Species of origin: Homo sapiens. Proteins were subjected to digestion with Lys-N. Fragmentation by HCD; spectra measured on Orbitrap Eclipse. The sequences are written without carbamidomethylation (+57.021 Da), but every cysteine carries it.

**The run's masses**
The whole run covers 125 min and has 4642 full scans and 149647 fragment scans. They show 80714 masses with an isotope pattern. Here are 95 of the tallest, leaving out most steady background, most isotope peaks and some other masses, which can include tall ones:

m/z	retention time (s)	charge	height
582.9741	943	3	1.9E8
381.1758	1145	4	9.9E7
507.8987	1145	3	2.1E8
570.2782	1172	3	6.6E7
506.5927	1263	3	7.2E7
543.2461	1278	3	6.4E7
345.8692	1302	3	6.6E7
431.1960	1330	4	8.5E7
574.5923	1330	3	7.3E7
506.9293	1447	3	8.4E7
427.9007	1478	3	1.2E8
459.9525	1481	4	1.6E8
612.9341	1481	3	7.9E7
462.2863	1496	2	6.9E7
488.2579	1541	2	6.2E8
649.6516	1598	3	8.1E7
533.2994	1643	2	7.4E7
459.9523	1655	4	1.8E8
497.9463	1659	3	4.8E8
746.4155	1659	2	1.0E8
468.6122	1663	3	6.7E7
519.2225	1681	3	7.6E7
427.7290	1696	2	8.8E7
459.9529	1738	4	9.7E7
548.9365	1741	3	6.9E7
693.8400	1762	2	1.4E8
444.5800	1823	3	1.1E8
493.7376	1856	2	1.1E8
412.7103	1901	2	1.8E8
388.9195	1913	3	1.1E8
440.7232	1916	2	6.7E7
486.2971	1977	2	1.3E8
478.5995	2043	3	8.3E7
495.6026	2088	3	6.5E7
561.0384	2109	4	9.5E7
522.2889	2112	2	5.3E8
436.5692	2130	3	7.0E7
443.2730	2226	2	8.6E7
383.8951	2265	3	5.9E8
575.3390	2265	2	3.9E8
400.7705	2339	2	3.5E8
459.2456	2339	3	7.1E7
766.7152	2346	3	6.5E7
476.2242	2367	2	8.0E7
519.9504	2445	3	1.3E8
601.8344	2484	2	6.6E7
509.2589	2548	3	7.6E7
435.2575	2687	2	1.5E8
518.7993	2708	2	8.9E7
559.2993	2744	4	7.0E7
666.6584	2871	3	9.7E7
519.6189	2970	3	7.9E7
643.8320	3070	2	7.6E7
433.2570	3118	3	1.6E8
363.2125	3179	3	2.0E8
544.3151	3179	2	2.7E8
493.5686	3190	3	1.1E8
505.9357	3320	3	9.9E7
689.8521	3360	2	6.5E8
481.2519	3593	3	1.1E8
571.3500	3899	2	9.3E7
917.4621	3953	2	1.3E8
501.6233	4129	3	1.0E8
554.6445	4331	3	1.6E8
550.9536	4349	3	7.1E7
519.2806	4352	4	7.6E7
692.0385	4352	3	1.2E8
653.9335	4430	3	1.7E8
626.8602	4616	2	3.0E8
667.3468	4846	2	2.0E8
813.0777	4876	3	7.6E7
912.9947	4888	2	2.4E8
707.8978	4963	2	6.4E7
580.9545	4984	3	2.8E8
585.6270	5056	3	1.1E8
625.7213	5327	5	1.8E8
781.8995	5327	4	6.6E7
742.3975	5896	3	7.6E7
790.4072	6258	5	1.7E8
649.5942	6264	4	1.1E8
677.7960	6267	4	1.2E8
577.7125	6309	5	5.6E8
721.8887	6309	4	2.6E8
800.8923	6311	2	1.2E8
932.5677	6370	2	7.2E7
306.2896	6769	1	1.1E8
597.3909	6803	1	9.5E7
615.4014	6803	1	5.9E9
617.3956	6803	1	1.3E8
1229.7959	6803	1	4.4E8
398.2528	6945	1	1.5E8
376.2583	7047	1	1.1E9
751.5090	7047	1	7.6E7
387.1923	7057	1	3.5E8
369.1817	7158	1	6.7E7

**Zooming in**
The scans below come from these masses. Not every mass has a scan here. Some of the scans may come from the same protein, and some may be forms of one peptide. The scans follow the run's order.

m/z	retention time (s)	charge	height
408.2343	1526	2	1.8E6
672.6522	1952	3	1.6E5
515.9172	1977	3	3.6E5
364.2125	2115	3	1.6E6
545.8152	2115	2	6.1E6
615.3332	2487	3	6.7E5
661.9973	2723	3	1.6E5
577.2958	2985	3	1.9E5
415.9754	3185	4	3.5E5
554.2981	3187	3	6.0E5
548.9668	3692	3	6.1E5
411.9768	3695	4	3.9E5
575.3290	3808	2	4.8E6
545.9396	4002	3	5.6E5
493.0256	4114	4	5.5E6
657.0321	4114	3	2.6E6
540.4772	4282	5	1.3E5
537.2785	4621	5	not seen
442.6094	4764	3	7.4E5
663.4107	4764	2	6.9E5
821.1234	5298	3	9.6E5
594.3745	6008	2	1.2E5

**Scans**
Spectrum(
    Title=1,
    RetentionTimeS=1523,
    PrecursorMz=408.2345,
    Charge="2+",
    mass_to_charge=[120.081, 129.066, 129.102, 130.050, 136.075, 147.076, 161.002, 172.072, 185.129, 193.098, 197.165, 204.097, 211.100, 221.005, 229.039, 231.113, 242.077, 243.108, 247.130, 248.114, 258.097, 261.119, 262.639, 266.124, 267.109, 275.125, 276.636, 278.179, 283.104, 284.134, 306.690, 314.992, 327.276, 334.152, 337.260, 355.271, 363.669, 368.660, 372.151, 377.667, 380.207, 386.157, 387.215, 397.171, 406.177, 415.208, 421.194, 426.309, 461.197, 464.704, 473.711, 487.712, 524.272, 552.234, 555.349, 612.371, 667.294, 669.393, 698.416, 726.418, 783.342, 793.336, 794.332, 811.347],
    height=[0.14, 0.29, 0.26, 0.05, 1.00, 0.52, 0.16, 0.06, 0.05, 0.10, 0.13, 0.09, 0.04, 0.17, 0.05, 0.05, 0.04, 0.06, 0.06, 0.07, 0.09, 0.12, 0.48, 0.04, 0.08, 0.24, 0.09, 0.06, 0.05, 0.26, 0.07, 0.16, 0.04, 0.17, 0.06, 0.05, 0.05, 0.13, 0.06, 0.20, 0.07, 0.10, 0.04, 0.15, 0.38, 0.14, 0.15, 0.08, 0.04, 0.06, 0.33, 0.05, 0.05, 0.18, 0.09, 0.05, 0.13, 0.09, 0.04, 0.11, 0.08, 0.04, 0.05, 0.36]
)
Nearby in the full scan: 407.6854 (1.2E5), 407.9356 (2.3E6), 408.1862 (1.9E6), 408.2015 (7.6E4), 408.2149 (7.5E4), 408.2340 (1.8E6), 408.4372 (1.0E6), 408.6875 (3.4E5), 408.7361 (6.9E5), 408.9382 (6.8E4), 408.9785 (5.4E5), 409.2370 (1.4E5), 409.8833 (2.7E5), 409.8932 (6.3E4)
Best candidate: KILAEGGGA
Reliability: 99%
Labelled peaks:
  147.076 y2
  129.066 y2-H2O
  261.119 y4
  726.418 b8
  669.393 b7
  204.097 y3
  555.349 b5
  426.309 b4
  306.690 b6 2+
  337.260 b3-H2O
  243.108 y4-H2O
  278.179 b5 2+
  372.151 y5-H2O
  355.271 b3
  612.371 b6
  327.276 a3
  461.197 y6
  698.416 a8

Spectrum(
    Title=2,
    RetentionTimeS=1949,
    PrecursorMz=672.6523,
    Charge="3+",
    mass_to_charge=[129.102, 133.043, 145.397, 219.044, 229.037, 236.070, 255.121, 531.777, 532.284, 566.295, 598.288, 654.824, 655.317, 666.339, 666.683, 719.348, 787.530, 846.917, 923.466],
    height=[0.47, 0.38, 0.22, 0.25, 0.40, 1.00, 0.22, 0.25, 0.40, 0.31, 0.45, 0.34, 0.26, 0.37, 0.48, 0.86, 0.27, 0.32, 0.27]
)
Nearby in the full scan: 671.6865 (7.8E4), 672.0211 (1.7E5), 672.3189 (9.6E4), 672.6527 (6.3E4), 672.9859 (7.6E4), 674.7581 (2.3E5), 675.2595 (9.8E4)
Best candidate: KTGVHHYSGNNIELGTACG picked at isotope +1
Reliability: 60%
Alternatives: another sequence or form (confidence 40%)
Labelled peaks:
  236.070 y2
  719.348 b13 2+
  598.288 b11 2+
  133.043 C(cam) immonium
  654.824 b12 2+

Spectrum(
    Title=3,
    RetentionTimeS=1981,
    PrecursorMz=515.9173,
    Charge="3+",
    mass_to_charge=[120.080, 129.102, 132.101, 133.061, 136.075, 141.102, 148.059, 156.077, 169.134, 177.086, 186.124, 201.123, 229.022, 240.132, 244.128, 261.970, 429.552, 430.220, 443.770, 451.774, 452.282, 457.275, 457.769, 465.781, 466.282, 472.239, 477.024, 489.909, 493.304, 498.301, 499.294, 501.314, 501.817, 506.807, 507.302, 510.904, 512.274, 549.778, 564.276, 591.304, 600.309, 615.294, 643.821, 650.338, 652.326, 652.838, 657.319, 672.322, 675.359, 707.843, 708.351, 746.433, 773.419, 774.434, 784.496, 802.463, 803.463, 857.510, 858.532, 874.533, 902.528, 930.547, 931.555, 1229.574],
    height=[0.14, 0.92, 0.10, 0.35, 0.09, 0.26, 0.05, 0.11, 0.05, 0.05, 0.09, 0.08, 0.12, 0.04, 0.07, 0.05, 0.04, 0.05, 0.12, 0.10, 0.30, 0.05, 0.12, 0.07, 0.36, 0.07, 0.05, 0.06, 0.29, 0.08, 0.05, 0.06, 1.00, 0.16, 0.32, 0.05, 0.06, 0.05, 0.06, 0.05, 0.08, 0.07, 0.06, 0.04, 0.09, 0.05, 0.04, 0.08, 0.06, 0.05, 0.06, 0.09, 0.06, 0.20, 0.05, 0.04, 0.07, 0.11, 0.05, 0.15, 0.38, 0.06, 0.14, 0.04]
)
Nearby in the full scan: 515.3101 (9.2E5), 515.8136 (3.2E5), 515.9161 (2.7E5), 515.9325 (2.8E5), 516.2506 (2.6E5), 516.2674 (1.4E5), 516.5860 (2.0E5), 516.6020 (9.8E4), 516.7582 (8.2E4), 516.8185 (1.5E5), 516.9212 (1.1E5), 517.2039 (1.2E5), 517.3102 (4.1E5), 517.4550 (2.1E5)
Best candidate: KDLDNAEEKADALN
Reliability: 90%
Labelled peaks:
  133.061 y1
  472.239 b4
  244.128 b2
  657.319 b6
  1229.574 b11

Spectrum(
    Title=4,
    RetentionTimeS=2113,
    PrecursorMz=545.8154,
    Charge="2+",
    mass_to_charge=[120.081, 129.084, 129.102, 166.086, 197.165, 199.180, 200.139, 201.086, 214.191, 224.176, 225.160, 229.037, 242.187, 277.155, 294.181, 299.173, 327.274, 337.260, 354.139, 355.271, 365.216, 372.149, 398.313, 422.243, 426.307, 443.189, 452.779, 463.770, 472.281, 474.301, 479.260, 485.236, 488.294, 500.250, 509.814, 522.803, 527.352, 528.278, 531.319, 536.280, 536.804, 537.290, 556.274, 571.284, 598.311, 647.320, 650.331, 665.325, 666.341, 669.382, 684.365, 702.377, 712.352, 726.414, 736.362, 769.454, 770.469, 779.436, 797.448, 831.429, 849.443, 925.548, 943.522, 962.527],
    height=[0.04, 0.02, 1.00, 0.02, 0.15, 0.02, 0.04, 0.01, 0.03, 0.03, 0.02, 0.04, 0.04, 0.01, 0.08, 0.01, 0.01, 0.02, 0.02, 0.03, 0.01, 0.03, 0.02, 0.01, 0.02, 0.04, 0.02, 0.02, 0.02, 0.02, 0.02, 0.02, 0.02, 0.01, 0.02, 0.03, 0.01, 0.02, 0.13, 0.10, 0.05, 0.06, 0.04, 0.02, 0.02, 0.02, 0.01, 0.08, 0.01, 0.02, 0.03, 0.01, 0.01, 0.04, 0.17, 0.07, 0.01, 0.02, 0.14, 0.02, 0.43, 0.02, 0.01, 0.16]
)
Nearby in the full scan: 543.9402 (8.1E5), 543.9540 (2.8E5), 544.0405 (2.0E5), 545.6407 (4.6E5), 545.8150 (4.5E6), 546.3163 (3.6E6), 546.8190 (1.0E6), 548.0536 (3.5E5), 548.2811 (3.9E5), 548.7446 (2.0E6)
Relative to scan 1, the neutral mass is about 275.16 Da heavier. The peaks in common include that scan's b3, b4, b7 and b8. Shifted by that mass: scan 1's y2 to 422.243 (y4 here), y3 to 479.260 (y5 here), y4 to 536.280 (y6 here), y6 to 736.362 (y8 here).
Best candidate: KILAEGGGAKF
Reliability: 99%
Labelled peaks:
  849.443 y9
  736.362 y8
  962.527 y10
  797.448 b9
  536.280 y6
  665.325 y7
  294.181 y2
  769.454 a9
  536.804 precursor-H2O 2+
  120.081 F immonium
  726.414 b8
  242.187 b2
  200.139 internal AK
  355.271 b3
  224.176 b2-H2O
  214.191 a2
  831.429 y9-H2O
  166.086 y1
  647.320 y7-H2O
  225.160 b2-NH3
  779.436 b9-H2O
  337.260 b3-H2O
  925.548 b10
  426.307 b4
  669.382 b7
  398.313 a4
  479.260 y5
  277.155 y2-NH3
  365.216 y3
  201.086 internal AE
  327.274 a3
  422.243 y4

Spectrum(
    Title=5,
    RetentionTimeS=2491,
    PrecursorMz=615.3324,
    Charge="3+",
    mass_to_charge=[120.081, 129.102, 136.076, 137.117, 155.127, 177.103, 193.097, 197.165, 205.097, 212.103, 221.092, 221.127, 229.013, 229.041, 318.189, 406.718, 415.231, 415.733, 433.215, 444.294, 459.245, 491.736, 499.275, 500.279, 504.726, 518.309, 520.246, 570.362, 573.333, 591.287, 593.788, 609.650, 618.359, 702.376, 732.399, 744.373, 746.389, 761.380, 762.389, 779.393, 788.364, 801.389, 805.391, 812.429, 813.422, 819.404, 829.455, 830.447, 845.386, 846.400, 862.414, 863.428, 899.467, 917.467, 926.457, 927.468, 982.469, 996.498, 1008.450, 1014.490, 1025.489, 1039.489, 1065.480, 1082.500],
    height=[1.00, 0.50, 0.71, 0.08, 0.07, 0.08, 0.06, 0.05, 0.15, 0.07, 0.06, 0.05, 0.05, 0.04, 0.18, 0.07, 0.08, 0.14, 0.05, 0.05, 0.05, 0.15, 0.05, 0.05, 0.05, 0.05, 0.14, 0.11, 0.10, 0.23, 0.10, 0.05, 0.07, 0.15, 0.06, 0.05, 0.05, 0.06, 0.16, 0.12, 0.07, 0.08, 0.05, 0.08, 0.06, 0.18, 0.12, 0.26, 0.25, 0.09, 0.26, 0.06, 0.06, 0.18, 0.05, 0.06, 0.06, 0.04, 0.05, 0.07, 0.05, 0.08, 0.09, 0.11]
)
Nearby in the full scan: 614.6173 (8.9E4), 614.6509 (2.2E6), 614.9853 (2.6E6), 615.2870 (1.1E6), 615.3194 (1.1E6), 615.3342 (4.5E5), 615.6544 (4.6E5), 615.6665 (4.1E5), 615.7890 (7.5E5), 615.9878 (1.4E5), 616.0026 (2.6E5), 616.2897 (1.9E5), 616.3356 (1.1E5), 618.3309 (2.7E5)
Best candidate: KQLTVTQQSQEEVARV
Reliability: 90%
Labelled peaks:
  120.081 b2-H2O 2+
  830.447 y7
  917.467 y8
  702.376 y6
  570.362 b5
  573.333 y5
  812.429 y7-H2O
  406.718 y7-H2O 2+
  813.422 y7-NH3
  899.467 y8-H2O
  459.245 y8 2+
  444.294 y4
  499.275 b9-NH3 2+
  609.650 precursor-NH3 3+
Apparently also in the isolation window: KLTFDSSFSPNTGKKNA [z=3] - y6 618.359, y7 732.399, b7 779.393, y8 829.455, b8 926.457

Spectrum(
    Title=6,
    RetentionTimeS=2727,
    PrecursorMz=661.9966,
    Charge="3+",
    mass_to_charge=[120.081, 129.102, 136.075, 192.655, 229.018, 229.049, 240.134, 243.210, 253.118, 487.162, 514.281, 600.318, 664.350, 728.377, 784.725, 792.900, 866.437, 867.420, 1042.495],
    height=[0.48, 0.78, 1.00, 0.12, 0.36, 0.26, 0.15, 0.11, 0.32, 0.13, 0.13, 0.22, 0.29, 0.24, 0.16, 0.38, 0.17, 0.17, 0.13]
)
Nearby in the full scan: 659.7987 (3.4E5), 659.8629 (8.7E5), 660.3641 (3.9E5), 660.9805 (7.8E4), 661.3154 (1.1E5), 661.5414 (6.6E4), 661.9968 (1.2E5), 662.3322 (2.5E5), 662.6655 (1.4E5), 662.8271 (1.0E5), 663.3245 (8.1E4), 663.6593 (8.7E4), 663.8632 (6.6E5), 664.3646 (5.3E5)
Best candidate: KEIVESGRGAATQQEFYA
Reliability: 90%
Labelled peaks:
  136.075 Y immonium
  120.081 F immonium
  792.900 b15 2+
  253.118 y2
  664.350 b13 2+
  728.377 b14 2+
  600.318 b12 2+
  866.437 b16 2+
  240.134 b2-H2O
  514.281 b10 2+

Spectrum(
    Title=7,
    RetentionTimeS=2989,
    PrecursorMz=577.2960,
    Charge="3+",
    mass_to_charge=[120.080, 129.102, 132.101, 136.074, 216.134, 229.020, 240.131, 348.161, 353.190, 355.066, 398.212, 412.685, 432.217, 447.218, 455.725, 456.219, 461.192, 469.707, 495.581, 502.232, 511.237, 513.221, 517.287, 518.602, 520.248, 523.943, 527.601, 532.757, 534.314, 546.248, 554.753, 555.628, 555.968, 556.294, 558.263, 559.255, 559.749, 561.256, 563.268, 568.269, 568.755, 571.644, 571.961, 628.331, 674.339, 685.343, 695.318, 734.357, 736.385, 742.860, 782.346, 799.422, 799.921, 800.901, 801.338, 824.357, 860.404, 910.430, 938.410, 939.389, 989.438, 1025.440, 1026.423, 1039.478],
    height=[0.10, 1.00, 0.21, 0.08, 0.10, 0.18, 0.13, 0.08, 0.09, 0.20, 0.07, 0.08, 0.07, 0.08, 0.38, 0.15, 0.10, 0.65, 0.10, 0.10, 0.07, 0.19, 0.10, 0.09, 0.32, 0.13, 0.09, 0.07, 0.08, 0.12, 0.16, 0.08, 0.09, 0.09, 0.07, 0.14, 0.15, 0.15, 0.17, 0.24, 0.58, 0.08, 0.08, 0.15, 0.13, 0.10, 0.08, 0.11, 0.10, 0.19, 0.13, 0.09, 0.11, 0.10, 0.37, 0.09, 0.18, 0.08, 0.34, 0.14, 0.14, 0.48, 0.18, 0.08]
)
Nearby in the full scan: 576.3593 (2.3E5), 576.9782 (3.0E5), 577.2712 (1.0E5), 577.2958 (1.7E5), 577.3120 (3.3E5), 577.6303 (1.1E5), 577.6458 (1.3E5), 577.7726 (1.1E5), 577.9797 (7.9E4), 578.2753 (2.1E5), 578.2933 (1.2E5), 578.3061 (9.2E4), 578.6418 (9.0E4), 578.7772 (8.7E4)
Best candidate: KSQVNALEGELEEQR
Reliability: 90%
Labelled peaks:
  455.725 b9-NH3 2+
  520.248 b10-NH3 2+
  860.404 y7
  628.331 b6
  561.256 y4
  989.438 y8
  674.339 y5
  216.134 b2
  1039.478 b10-NH3
  432.217 y3

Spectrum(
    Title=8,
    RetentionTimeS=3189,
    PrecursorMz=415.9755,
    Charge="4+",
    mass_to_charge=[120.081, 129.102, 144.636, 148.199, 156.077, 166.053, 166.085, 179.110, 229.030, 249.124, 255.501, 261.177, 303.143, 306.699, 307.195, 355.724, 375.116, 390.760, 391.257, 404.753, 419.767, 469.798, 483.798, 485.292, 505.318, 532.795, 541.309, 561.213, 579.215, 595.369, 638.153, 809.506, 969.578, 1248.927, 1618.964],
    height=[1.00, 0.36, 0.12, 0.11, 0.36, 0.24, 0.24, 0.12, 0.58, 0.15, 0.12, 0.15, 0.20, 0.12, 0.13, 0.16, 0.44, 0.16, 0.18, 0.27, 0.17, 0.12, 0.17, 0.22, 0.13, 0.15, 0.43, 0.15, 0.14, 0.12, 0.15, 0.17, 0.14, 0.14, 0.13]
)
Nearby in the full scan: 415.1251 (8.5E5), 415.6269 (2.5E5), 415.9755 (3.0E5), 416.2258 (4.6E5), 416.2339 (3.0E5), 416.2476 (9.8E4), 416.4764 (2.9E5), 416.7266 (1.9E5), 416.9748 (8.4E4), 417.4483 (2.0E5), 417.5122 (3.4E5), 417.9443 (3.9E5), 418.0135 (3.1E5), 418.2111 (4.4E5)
Best candidate: KNIRTVVTGIEM[Oxidation]FH
Reliability: 90%
Labelled peaks:
  120.081 F immonium
  156.077 y1
  485.292 b9 2+
  303.143 y2
  561.213 y4-H2O
  969.578 b9
  579.215 y4
  307.195 b5 2+
  595.369 b5-H2O

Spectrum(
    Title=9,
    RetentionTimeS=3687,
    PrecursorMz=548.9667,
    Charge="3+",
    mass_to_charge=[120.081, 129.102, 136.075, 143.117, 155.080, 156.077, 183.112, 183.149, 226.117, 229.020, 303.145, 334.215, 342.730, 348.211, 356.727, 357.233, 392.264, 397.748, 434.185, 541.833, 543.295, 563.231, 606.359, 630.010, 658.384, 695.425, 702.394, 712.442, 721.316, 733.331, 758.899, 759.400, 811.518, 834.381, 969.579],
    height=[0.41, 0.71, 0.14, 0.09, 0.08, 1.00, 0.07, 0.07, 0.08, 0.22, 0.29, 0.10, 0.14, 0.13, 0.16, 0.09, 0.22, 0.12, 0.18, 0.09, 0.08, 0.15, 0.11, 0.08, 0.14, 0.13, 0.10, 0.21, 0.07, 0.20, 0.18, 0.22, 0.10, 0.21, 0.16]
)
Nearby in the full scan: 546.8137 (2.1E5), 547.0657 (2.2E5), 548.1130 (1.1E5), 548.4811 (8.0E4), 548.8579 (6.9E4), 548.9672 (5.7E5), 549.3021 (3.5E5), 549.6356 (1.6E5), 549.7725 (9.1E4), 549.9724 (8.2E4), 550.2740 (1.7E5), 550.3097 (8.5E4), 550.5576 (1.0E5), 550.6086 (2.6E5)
Compared with scan 8, the neutral mass is about 15.99 Da lighter. Shared peaks include that scan's b9, y1 and y2. Shifted by that mass: scan 8's y4 to 563.231.
Best candidate: KNIRTVVTGIEMFH
Reliability: 99%
Labelled peaks:
  156.077 y1
  120.081 F immonium
  303.145 y2
  759.400 y13 2+ 13C
  834.381 y7
  712.442 b6
  733.331 y6
  758.899 y13 2+
  434.185 y3
  356.727 b6 2+
  969.579 b9
  563.231 y4
  695.425 b6-NH3
  348.211 b6-NH3 2+
  397.748 b7-NH3 2+
  606.359 b11 2+
  811.518 b7
  541.833 b10 2+
  226.117 b2-NH3
  543.295 precursor-NH3 3+

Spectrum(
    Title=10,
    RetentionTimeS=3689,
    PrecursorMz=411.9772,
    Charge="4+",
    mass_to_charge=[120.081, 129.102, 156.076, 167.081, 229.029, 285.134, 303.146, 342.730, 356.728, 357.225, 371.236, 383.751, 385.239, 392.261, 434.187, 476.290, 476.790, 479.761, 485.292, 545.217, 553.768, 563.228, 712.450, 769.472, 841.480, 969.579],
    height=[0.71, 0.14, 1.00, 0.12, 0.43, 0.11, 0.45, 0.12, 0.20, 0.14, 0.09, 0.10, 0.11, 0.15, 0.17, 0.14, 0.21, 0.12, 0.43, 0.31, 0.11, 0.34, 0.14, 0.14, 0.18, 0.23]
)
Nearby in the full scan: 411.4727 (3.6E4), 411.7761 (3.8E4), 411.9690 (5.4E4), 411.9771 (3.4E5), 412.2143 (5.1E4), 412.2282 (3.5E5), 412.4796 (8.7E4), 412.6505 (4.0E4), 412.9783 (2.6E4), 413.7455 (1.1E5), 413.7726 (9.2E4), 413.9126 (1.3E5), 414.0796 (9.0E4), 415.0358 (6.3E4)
The same neutral mass as scan 9, at another charge and at about the same time. Shared peaks include that scan's b6, b6 2+, b9, y1, y2, y3 and y4.
Best candidate: KNIRTVVTGIEMFH
Reliability: 90%
Labelled peaks:
  156.076 y1
  120.081 F immonium
  303.146 y2
  485.292 b9 2+
  563.228 y4
  545.217 y4-H2O
  969.579 b9
  476.790 b9-NH3 2+
  356.728 b6 2+
  434.187 y3
  476.290 b9-H2O 2+
  712.450 b6
  357.225 internal RTV
  285.134 y2-H2O

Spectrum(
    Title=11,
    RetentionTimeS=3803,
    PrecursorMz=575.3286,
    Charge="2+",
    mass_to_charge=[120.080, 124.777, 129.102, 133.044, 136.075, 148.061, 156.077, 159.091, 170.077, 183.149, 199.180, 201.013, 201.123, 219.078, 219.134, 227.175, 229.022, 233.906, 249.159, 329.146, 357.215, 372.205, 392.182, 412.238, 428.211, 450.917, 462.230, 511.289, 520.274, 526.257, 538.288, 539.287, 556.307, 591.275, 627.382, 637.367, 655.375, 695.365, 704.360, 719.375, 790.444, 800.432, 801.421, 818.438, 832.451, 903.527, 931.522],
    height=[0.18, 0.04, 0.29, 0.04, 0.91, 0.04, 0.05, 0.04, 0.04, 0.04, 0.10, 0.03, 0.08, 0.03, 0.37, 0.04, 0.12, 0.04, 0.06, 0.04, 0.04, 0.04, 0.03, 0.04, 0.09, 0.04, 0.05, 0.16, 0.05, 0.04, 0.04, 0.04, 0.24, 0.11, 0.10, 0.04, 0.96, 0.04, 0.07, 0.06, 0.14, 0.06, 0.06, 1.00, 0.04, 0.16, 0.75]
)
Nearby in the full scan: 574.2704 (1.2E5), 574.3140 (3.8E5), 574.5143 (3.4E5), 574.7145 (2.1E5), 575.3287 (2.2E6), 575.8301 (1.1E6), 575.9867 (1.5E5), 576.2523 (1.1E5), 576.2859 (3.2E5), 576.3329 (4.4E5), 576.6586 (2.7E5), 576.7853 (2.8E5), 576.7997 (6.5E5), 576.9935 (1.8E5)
Best candidate: KVEAQVYILS
Reliability: 99%
Labelled peaks:
  818.438 b7
  655.375 b6
  136.075 Y immonium
  931.522 b8
  219.134 y2
  556.307 b5
  903.527 a8
  790.444 a7
  199.180 internal IL-CO
  627.382 a6
  428.211 internal VEAQ
  201.123 y2-H2O
  800.432 b7-H2O
  462.230 internal AQVY
  227.175 internal IL
  357.215 b3
  329.146 internal EAQ
  637.367 b6-H2O

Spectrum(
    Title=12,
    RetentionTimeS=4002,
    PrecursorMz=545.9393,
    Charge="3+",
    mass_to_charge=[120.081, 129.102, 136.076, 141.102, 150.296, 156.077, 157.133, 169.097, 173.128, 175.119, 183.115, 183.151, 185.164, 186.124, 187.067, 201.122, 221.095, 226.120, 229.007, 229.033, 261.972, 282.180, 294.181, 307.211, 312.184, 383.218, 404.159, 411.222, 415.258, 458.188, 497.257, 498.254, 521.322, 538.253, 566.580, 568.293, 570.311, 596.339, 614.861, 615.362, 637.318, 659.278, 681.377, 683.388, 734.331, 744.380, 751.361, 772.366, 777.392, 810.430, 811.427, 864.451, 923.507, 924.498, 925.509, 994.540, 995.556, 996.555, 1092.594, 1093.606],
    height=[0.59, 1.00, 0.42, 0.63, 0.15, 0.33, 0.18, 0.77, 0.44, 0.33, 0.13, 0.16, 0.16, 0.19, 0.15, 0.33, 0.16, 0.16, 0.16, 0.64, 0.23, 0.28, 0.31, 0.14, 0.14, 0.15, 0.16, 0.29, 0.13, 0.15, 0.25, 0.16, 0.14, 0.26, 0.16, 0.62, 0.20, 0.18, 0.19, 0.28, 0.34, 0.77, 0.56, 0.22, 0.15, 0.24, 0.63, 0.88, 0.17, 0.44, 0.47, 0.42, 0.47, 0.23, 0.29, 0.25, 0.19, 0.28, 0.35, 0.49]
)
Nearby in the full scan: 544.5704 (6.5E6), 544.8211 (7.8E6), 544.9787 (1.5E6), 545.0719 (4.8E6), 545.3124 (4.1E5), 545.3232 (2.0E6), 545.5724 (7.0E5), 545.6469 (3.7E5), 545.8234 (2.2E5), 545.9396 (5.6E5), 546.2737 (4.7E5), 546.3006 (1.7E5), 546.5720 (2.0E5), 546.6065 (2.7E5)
Best candidate: KDCPTGILNVDEFK
Reliability: 99%
Labelled peaks:
  129.102 y1-H2O
  772.366 b7
  659.278 b6
  751.361 y6
  120.081 F immonium
  864.451 y7
  637.318 y5
  294.181 y2
  538.253 y4
  596.339 internal PTGILN
  404.159 b3
  226.120 b2-H2O
  734.331 y6-NH3
  458.188 internal NVDE
Apparently also in the isolation window: KKISSIQSIVPALEIANAHR [z=4] - y1 175.119, y4 497.257, y5 568.293, y6 681.377, y8 923.507, y9 994.540

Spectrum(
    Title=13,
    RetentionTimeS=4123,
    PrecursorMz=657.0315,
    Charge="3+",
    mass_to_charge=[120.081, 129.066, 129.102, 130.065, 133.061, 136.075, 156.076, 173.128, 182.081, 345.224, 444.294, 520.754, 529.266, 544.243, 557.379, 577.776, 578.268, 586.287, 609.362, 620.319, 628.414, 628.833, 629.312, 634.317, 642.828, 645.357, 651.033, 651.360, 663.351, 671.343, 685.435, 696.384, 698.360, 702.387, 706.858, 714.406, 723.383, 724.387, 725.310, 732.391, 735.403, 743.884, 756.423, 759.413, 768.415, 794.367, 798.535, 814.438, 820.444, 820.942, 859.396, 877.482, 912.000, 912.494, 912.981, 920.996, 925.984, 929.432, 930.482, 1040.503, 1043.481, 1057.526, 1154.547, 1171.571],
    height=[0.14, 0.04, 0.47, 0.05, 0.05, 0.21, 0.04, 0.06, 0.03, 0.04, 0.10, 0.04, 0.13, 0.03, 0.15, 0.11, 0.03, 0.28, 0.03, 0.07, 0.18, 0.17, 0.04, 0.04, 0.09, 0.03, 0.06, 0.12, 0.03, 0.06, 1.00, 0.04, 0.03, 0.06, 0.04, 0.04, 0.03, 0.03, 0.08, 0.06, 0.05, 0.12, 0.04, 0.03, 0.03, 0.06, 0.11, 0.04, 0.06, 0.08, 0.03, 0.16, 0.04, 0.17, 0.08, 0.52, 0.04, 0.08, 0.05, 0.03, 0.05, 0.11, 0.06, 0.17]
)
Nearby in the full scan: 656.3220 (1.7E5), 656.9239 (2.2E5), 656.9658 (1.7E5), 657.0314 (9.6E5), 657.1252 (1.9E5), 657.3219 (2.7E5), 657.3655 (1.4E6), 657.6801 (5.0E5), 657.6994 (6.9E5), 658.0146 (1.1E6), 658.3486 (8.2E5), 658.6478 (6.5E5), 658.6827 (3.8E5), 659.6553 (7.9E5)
Best candidate: KSLERAEAGDNLGALVRGL
Reliability: 99%
Labelled peaks:
  685.435 y7
  920.996 y18 2+
  586.287 b11 2+
  628.414 y6
  1171.571 b11
  912.494 y18-NH3 2+
  877.482 y17 2+
  557.379 y5
  529.266 b10 2+
  651.360 precursor-NH3 3+
  577.776 b11-NH3 2+
  1057.526 b10
  444.294 y4
  642.828 b12 2+
  820.942 y16 2+
  651.033 precursor-H2O 3+
  1154.547 b11-NH3
  671.343 b13 2+
  814.438 b7
  634.317 b12-NH3 2+
  520.754 b10-NH3 2+
  912.000 y18-H2O 2+
  129.066 internal AG
  345.224 y3
  756.423 y15 2+
  706.858 b14 2+
  1040.503 b10-NH3

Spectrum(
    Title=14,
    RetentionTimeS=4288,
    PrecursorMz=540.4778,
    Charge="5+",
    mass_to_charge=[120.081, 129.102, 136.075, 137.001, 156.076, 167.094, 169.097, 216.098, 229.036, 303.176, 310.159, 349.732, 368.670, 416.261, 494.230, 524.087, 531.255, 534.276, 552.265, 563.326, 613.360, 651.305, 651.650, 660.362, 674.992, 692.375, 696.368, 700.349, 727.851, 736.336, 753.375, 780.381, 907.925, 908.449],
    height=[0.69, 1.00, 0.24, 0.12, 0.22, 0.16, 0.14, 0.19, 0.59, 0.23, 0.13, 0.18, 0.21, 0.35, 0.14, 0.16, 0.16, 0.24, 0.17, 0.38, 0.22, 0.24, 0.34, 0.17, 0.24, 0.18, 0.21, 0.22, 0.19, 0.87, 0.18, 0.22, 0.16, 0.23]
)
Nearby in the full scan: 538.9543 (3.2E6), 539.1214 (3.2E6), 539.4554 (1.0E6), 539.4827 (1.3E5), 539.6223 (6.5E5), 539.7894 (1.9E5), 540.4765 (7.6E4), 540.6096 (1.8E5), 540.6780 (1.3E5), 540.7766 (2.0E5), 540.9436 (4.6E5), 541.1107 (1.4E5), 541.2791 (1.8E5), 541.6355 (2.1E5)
Best candidate: KIFRQM[Oxidation]DTNNDGKLSLEEFIRGA
Reliability: 60%
Alternatives: another sequence or form (confidence 40%)
Labelled peaks:
  120.081 F immonium
  563.326 y5
  416.261 y4
  303.176 y3
  692.375 y6
  660.362 y12 2+

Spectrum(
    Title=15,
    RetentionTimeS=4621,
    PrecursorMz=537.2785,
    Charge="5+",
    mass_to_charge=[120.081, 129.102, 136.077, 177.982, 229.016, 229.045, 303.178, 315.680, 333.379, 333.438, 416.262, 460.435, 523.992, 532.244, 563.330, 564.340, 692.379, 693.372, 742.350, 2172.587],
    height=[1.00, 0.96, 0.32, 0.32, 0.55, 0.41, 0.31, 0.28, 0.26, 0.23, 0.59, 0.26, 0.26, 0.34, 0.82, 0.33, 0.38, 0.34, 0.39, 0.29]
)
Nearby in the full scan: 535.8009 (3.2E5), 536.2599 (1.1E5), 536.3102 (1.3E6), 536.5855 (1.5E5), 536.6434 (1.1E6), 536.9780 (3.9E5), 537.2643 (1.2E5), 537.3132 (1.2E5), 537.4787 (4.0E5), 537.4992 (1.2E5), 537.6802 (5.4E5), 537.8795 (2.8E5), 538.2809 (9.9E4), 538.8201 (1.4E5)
Best candidate: KIFRQMDTNNDGKLSLEEFIRGA
Reliability: 60%
Alternatives: another sequence or form (confidence 40%)
Labelled peaks:
  120.081 F immonium
  563.330 y5
  416.262 y4
  692.379 y6
  303.178 y3

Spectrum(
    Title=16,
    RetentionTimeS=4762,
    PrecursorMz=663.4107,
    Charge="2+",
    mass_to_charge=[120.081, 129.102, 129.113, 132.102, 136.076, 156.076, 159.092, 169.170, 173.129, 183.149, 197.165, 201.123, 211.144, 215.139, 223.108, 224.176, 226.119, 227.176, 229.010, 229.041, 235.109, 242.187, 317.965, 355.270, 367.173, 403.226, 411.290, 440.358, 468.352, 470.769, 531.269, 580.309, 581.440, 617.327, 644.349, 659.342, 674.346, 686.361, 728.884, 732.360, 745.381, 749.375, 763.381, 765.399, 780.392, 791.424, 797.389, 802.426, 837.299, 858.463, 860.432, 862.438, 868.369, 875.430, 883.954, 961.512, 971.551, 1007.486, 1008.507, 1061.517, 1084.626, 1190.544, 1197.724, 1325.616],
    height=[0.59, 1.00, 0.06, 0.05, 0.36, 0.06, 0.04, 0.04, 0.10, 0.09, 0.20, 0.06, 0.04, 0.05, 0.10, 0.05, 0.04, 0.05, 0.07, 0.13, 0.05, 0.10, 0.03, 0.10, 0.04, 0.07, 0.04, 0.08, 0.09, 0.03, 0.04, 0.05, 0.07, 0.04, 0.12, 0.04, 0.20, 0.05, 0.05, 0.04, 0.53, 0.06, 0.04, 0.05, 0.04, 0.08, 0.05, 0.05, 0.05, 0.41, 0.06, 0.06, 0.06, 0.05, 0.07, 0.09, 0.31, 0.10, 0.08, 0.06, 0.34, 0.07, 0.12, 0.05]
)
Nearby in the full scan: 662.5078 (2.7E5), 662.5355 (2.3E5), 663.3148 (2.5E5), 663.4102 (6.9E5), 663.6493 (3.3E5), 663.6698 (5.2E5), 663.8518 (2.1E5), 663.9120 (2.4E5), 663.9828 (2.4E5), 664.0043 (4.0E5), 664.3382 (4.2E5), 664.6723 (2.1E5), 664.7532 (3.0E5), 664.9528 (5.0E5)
Best candidate: KLLLLAGVDRLD
Reliability: 99%
Labelled peaks:
  745.381 y7
  858.463 y8
  1084.626 y10
  971.551 y9
  674.346 y6
  1197.724 y11
  355.270 b3
  242.187 b2
  468.352 b4
  440.358 a4
  581.440 b5
  403.226 y3
  129.113 R immonium
  224.176 b2-H2O
  617.327 y5

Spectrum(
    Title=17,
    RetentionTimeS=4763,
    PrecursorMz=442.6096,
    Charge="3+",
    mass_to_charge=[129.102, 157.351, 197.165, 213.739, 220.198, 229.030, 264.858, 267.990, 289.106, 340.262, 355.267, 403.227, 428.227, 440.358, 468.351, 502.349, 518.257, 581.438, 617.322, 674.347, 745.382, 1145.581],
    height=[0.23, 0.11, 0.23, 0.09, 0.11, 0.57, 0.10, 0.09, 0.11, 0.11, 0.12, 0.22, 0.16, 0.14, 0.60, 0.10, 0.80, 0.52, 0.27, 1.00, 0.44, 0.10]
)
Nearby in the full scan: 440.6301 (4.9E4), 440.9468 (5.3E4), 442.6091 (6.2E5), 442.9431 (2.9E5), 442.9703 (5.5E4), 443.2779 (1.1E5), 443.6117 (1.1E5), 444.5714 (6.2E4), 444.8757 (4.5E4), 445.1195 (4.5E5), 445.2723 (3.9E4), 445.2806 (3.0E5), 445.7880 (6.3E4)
The same neutral mass as scan 16, in a different charge state and at about the same time. Recurring here: scan 16's b3, b4, b5, y3, y5, y6 and y7.
Best candidate: KLLLLAGVDRLD
Reliability: 99%
Labelled peaks:
  674.347 y6
  518.257 y4
  468.351 b4
  581.438 b5
  745.382 y7
  617.322 y5
  403.227 y3
  440.358 a4
  355.267 b3

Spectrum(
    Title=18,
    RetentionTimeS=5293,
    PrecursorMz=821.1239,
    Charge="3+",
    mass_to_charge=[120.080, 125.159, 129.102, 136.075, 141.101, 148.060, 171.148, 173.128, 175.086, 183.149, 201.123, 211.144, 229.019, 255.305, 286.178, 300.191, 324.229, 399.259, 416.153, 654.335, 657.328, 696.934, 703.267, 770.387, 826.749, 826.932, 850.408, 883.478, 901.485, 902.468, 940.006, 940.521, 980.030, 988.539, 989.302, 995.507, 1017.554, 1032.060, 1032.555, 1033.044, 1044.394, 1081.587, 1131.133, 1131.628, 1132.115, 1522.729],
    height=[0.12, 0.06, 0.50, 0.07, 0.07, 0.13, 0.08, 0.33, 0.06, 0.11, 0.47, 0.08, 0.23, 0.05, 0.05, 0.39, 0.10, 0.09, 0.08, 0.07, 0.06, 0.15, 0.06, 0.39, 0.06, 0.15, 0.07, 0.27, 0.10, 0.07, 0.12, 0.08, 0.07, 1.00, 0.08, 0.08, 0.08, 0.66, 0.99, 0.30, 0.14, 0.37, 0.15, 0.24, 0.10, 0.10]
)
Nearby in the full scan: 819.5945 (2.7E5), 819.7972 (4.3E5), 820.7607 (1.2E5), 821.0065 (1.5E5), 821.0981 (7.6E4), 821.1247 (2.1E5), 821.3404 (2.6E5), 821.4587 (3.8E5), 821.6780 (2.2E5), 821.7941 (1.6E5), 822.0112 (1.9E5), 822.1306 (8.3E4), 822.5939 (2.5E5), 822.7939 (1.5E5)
Best candidate: SIVVSPILIPENQRQPFPRDVG
Reliability: 90%
Labelled peaks:
  988.539 y17 2+
  1032.555 y18 2+ 13C
  1032.060 y18 2+
  201.123 b2
  300.191 b3
  770.387 y13 2+
  1081.587 y19 2+
  173.128 a2
  883.478 y15 2+
  1131.628 y20 2+ 13C
  826.932 y14 2+
  1131.133 y20 2+
  940.006 y16 2+
  120.080 F immonium
  183.149 internal PI-CO
  324.229 internal PIL
  1522.729 y13-NH3
  399.259 b4
  211.144 internal PI
  980.030 y17-NH3 2+
  657.328 y11 2+
  286.178 internal VVS

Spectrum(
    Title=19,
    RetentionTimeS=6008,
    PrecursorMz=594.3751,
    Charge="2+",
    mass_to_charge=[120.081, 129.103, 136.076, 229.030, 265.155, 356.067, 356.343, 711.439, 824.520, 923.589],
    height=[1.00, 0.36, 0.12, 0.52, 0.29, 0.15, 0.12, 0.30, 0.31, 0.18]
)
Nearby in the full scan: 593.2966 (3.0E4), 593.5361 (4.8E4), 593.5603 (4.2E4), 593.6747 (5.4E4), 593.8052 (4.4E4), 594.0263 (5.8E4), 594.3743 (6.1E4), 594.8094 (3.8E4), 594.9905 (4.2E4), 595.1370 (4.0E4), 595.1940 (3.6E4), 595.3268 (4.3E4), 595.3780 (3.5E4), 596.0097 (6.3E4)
Best candidate: KTSLAPIIVFV
Reliability: 90%
Labelled peaks:
  120.081 F immonium
  824.520 b8
  711.439 b7
  265.155 y2
  923.589 b9

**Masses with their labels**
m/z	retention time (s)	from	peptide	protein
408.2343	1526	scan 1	KILAEGGGA	TUFM
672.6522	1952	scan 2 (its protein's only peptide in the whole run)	KTGVHHYSGNNIELGTACG picked at isotope +1 (uncertain)	RPL30, if the peptide is right (rests on one peptide)
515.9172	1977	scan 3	KDLDNAEEKADALN	RABGAP1
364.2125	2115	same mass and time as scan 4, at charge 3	KILAEGGGAKF	TUFM
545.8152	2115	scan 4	KILAEGGGAKF	TUFM
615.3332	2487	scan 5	KQLTVTQQSQEEVARV	HIP1R
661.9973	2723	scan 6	KEIVESGRGAATQQEFYA	HIP1R
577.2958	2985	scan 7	KSQVNALEGELEEQR	HIP1R
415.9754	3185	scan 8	KNIRTVVTGIEM[Oxidation]FH	TUFM
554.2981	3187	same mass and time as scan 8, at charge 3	KNIRTVVTGIEM[Oxidation]FH	TUFM
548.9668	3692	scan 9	KNIRTVVTGIEMFH	TUFM
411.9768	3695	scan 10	KNIRTVVTGIEMFH	TUFM
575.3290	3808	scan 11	KVEAQVYILS	TUFM
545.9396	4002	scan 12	KDCPTGILNVDEFK	HPCA
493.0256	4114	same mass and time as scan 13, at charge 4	KSLERAEAGDNLGALVRGL	TUFM
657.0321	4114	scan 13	KSLERAEAGDNLGALVRGL	TUFM
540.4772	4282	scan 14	KIFRQM[Oxidation]DTNNDGKLSLEEFIRGA (uncertain)	HPCA (or a close relative), if the peptide is right
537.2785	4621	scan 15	KIFRQMDTNNDGKLSLEEFIRGA (uncertain)	HPCA (or a close relative), if the peptide is right
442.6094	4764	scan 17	KLLLLAGVDRLD	PPME1
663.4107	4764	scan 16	KLLLLAGVDRLD	PPME1
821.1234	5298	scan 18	SIVVSPILIPENQRQPFPRDVG	CDH13
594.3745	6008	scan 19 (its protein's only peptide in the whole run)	KTSLAPIIVFV	CACNB3 (rests on one peptide)

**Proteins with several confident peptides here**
- Scans 1, 4, 8, 9, 10, 11 and 13: 5 peptides of Elongation factor Tu, mitochondrial (TUFM, P49411). These scans cover residues 82-92, 300-332 and 354-363 of its 455 residues.
- Scans 5, 6 and 7: 3 peptides of Huntingtin-interacting protein 1-related protein (HIP1R, O75146). These scans cover residues 385-399, 473-488 and 846-863 of its 1068 residues.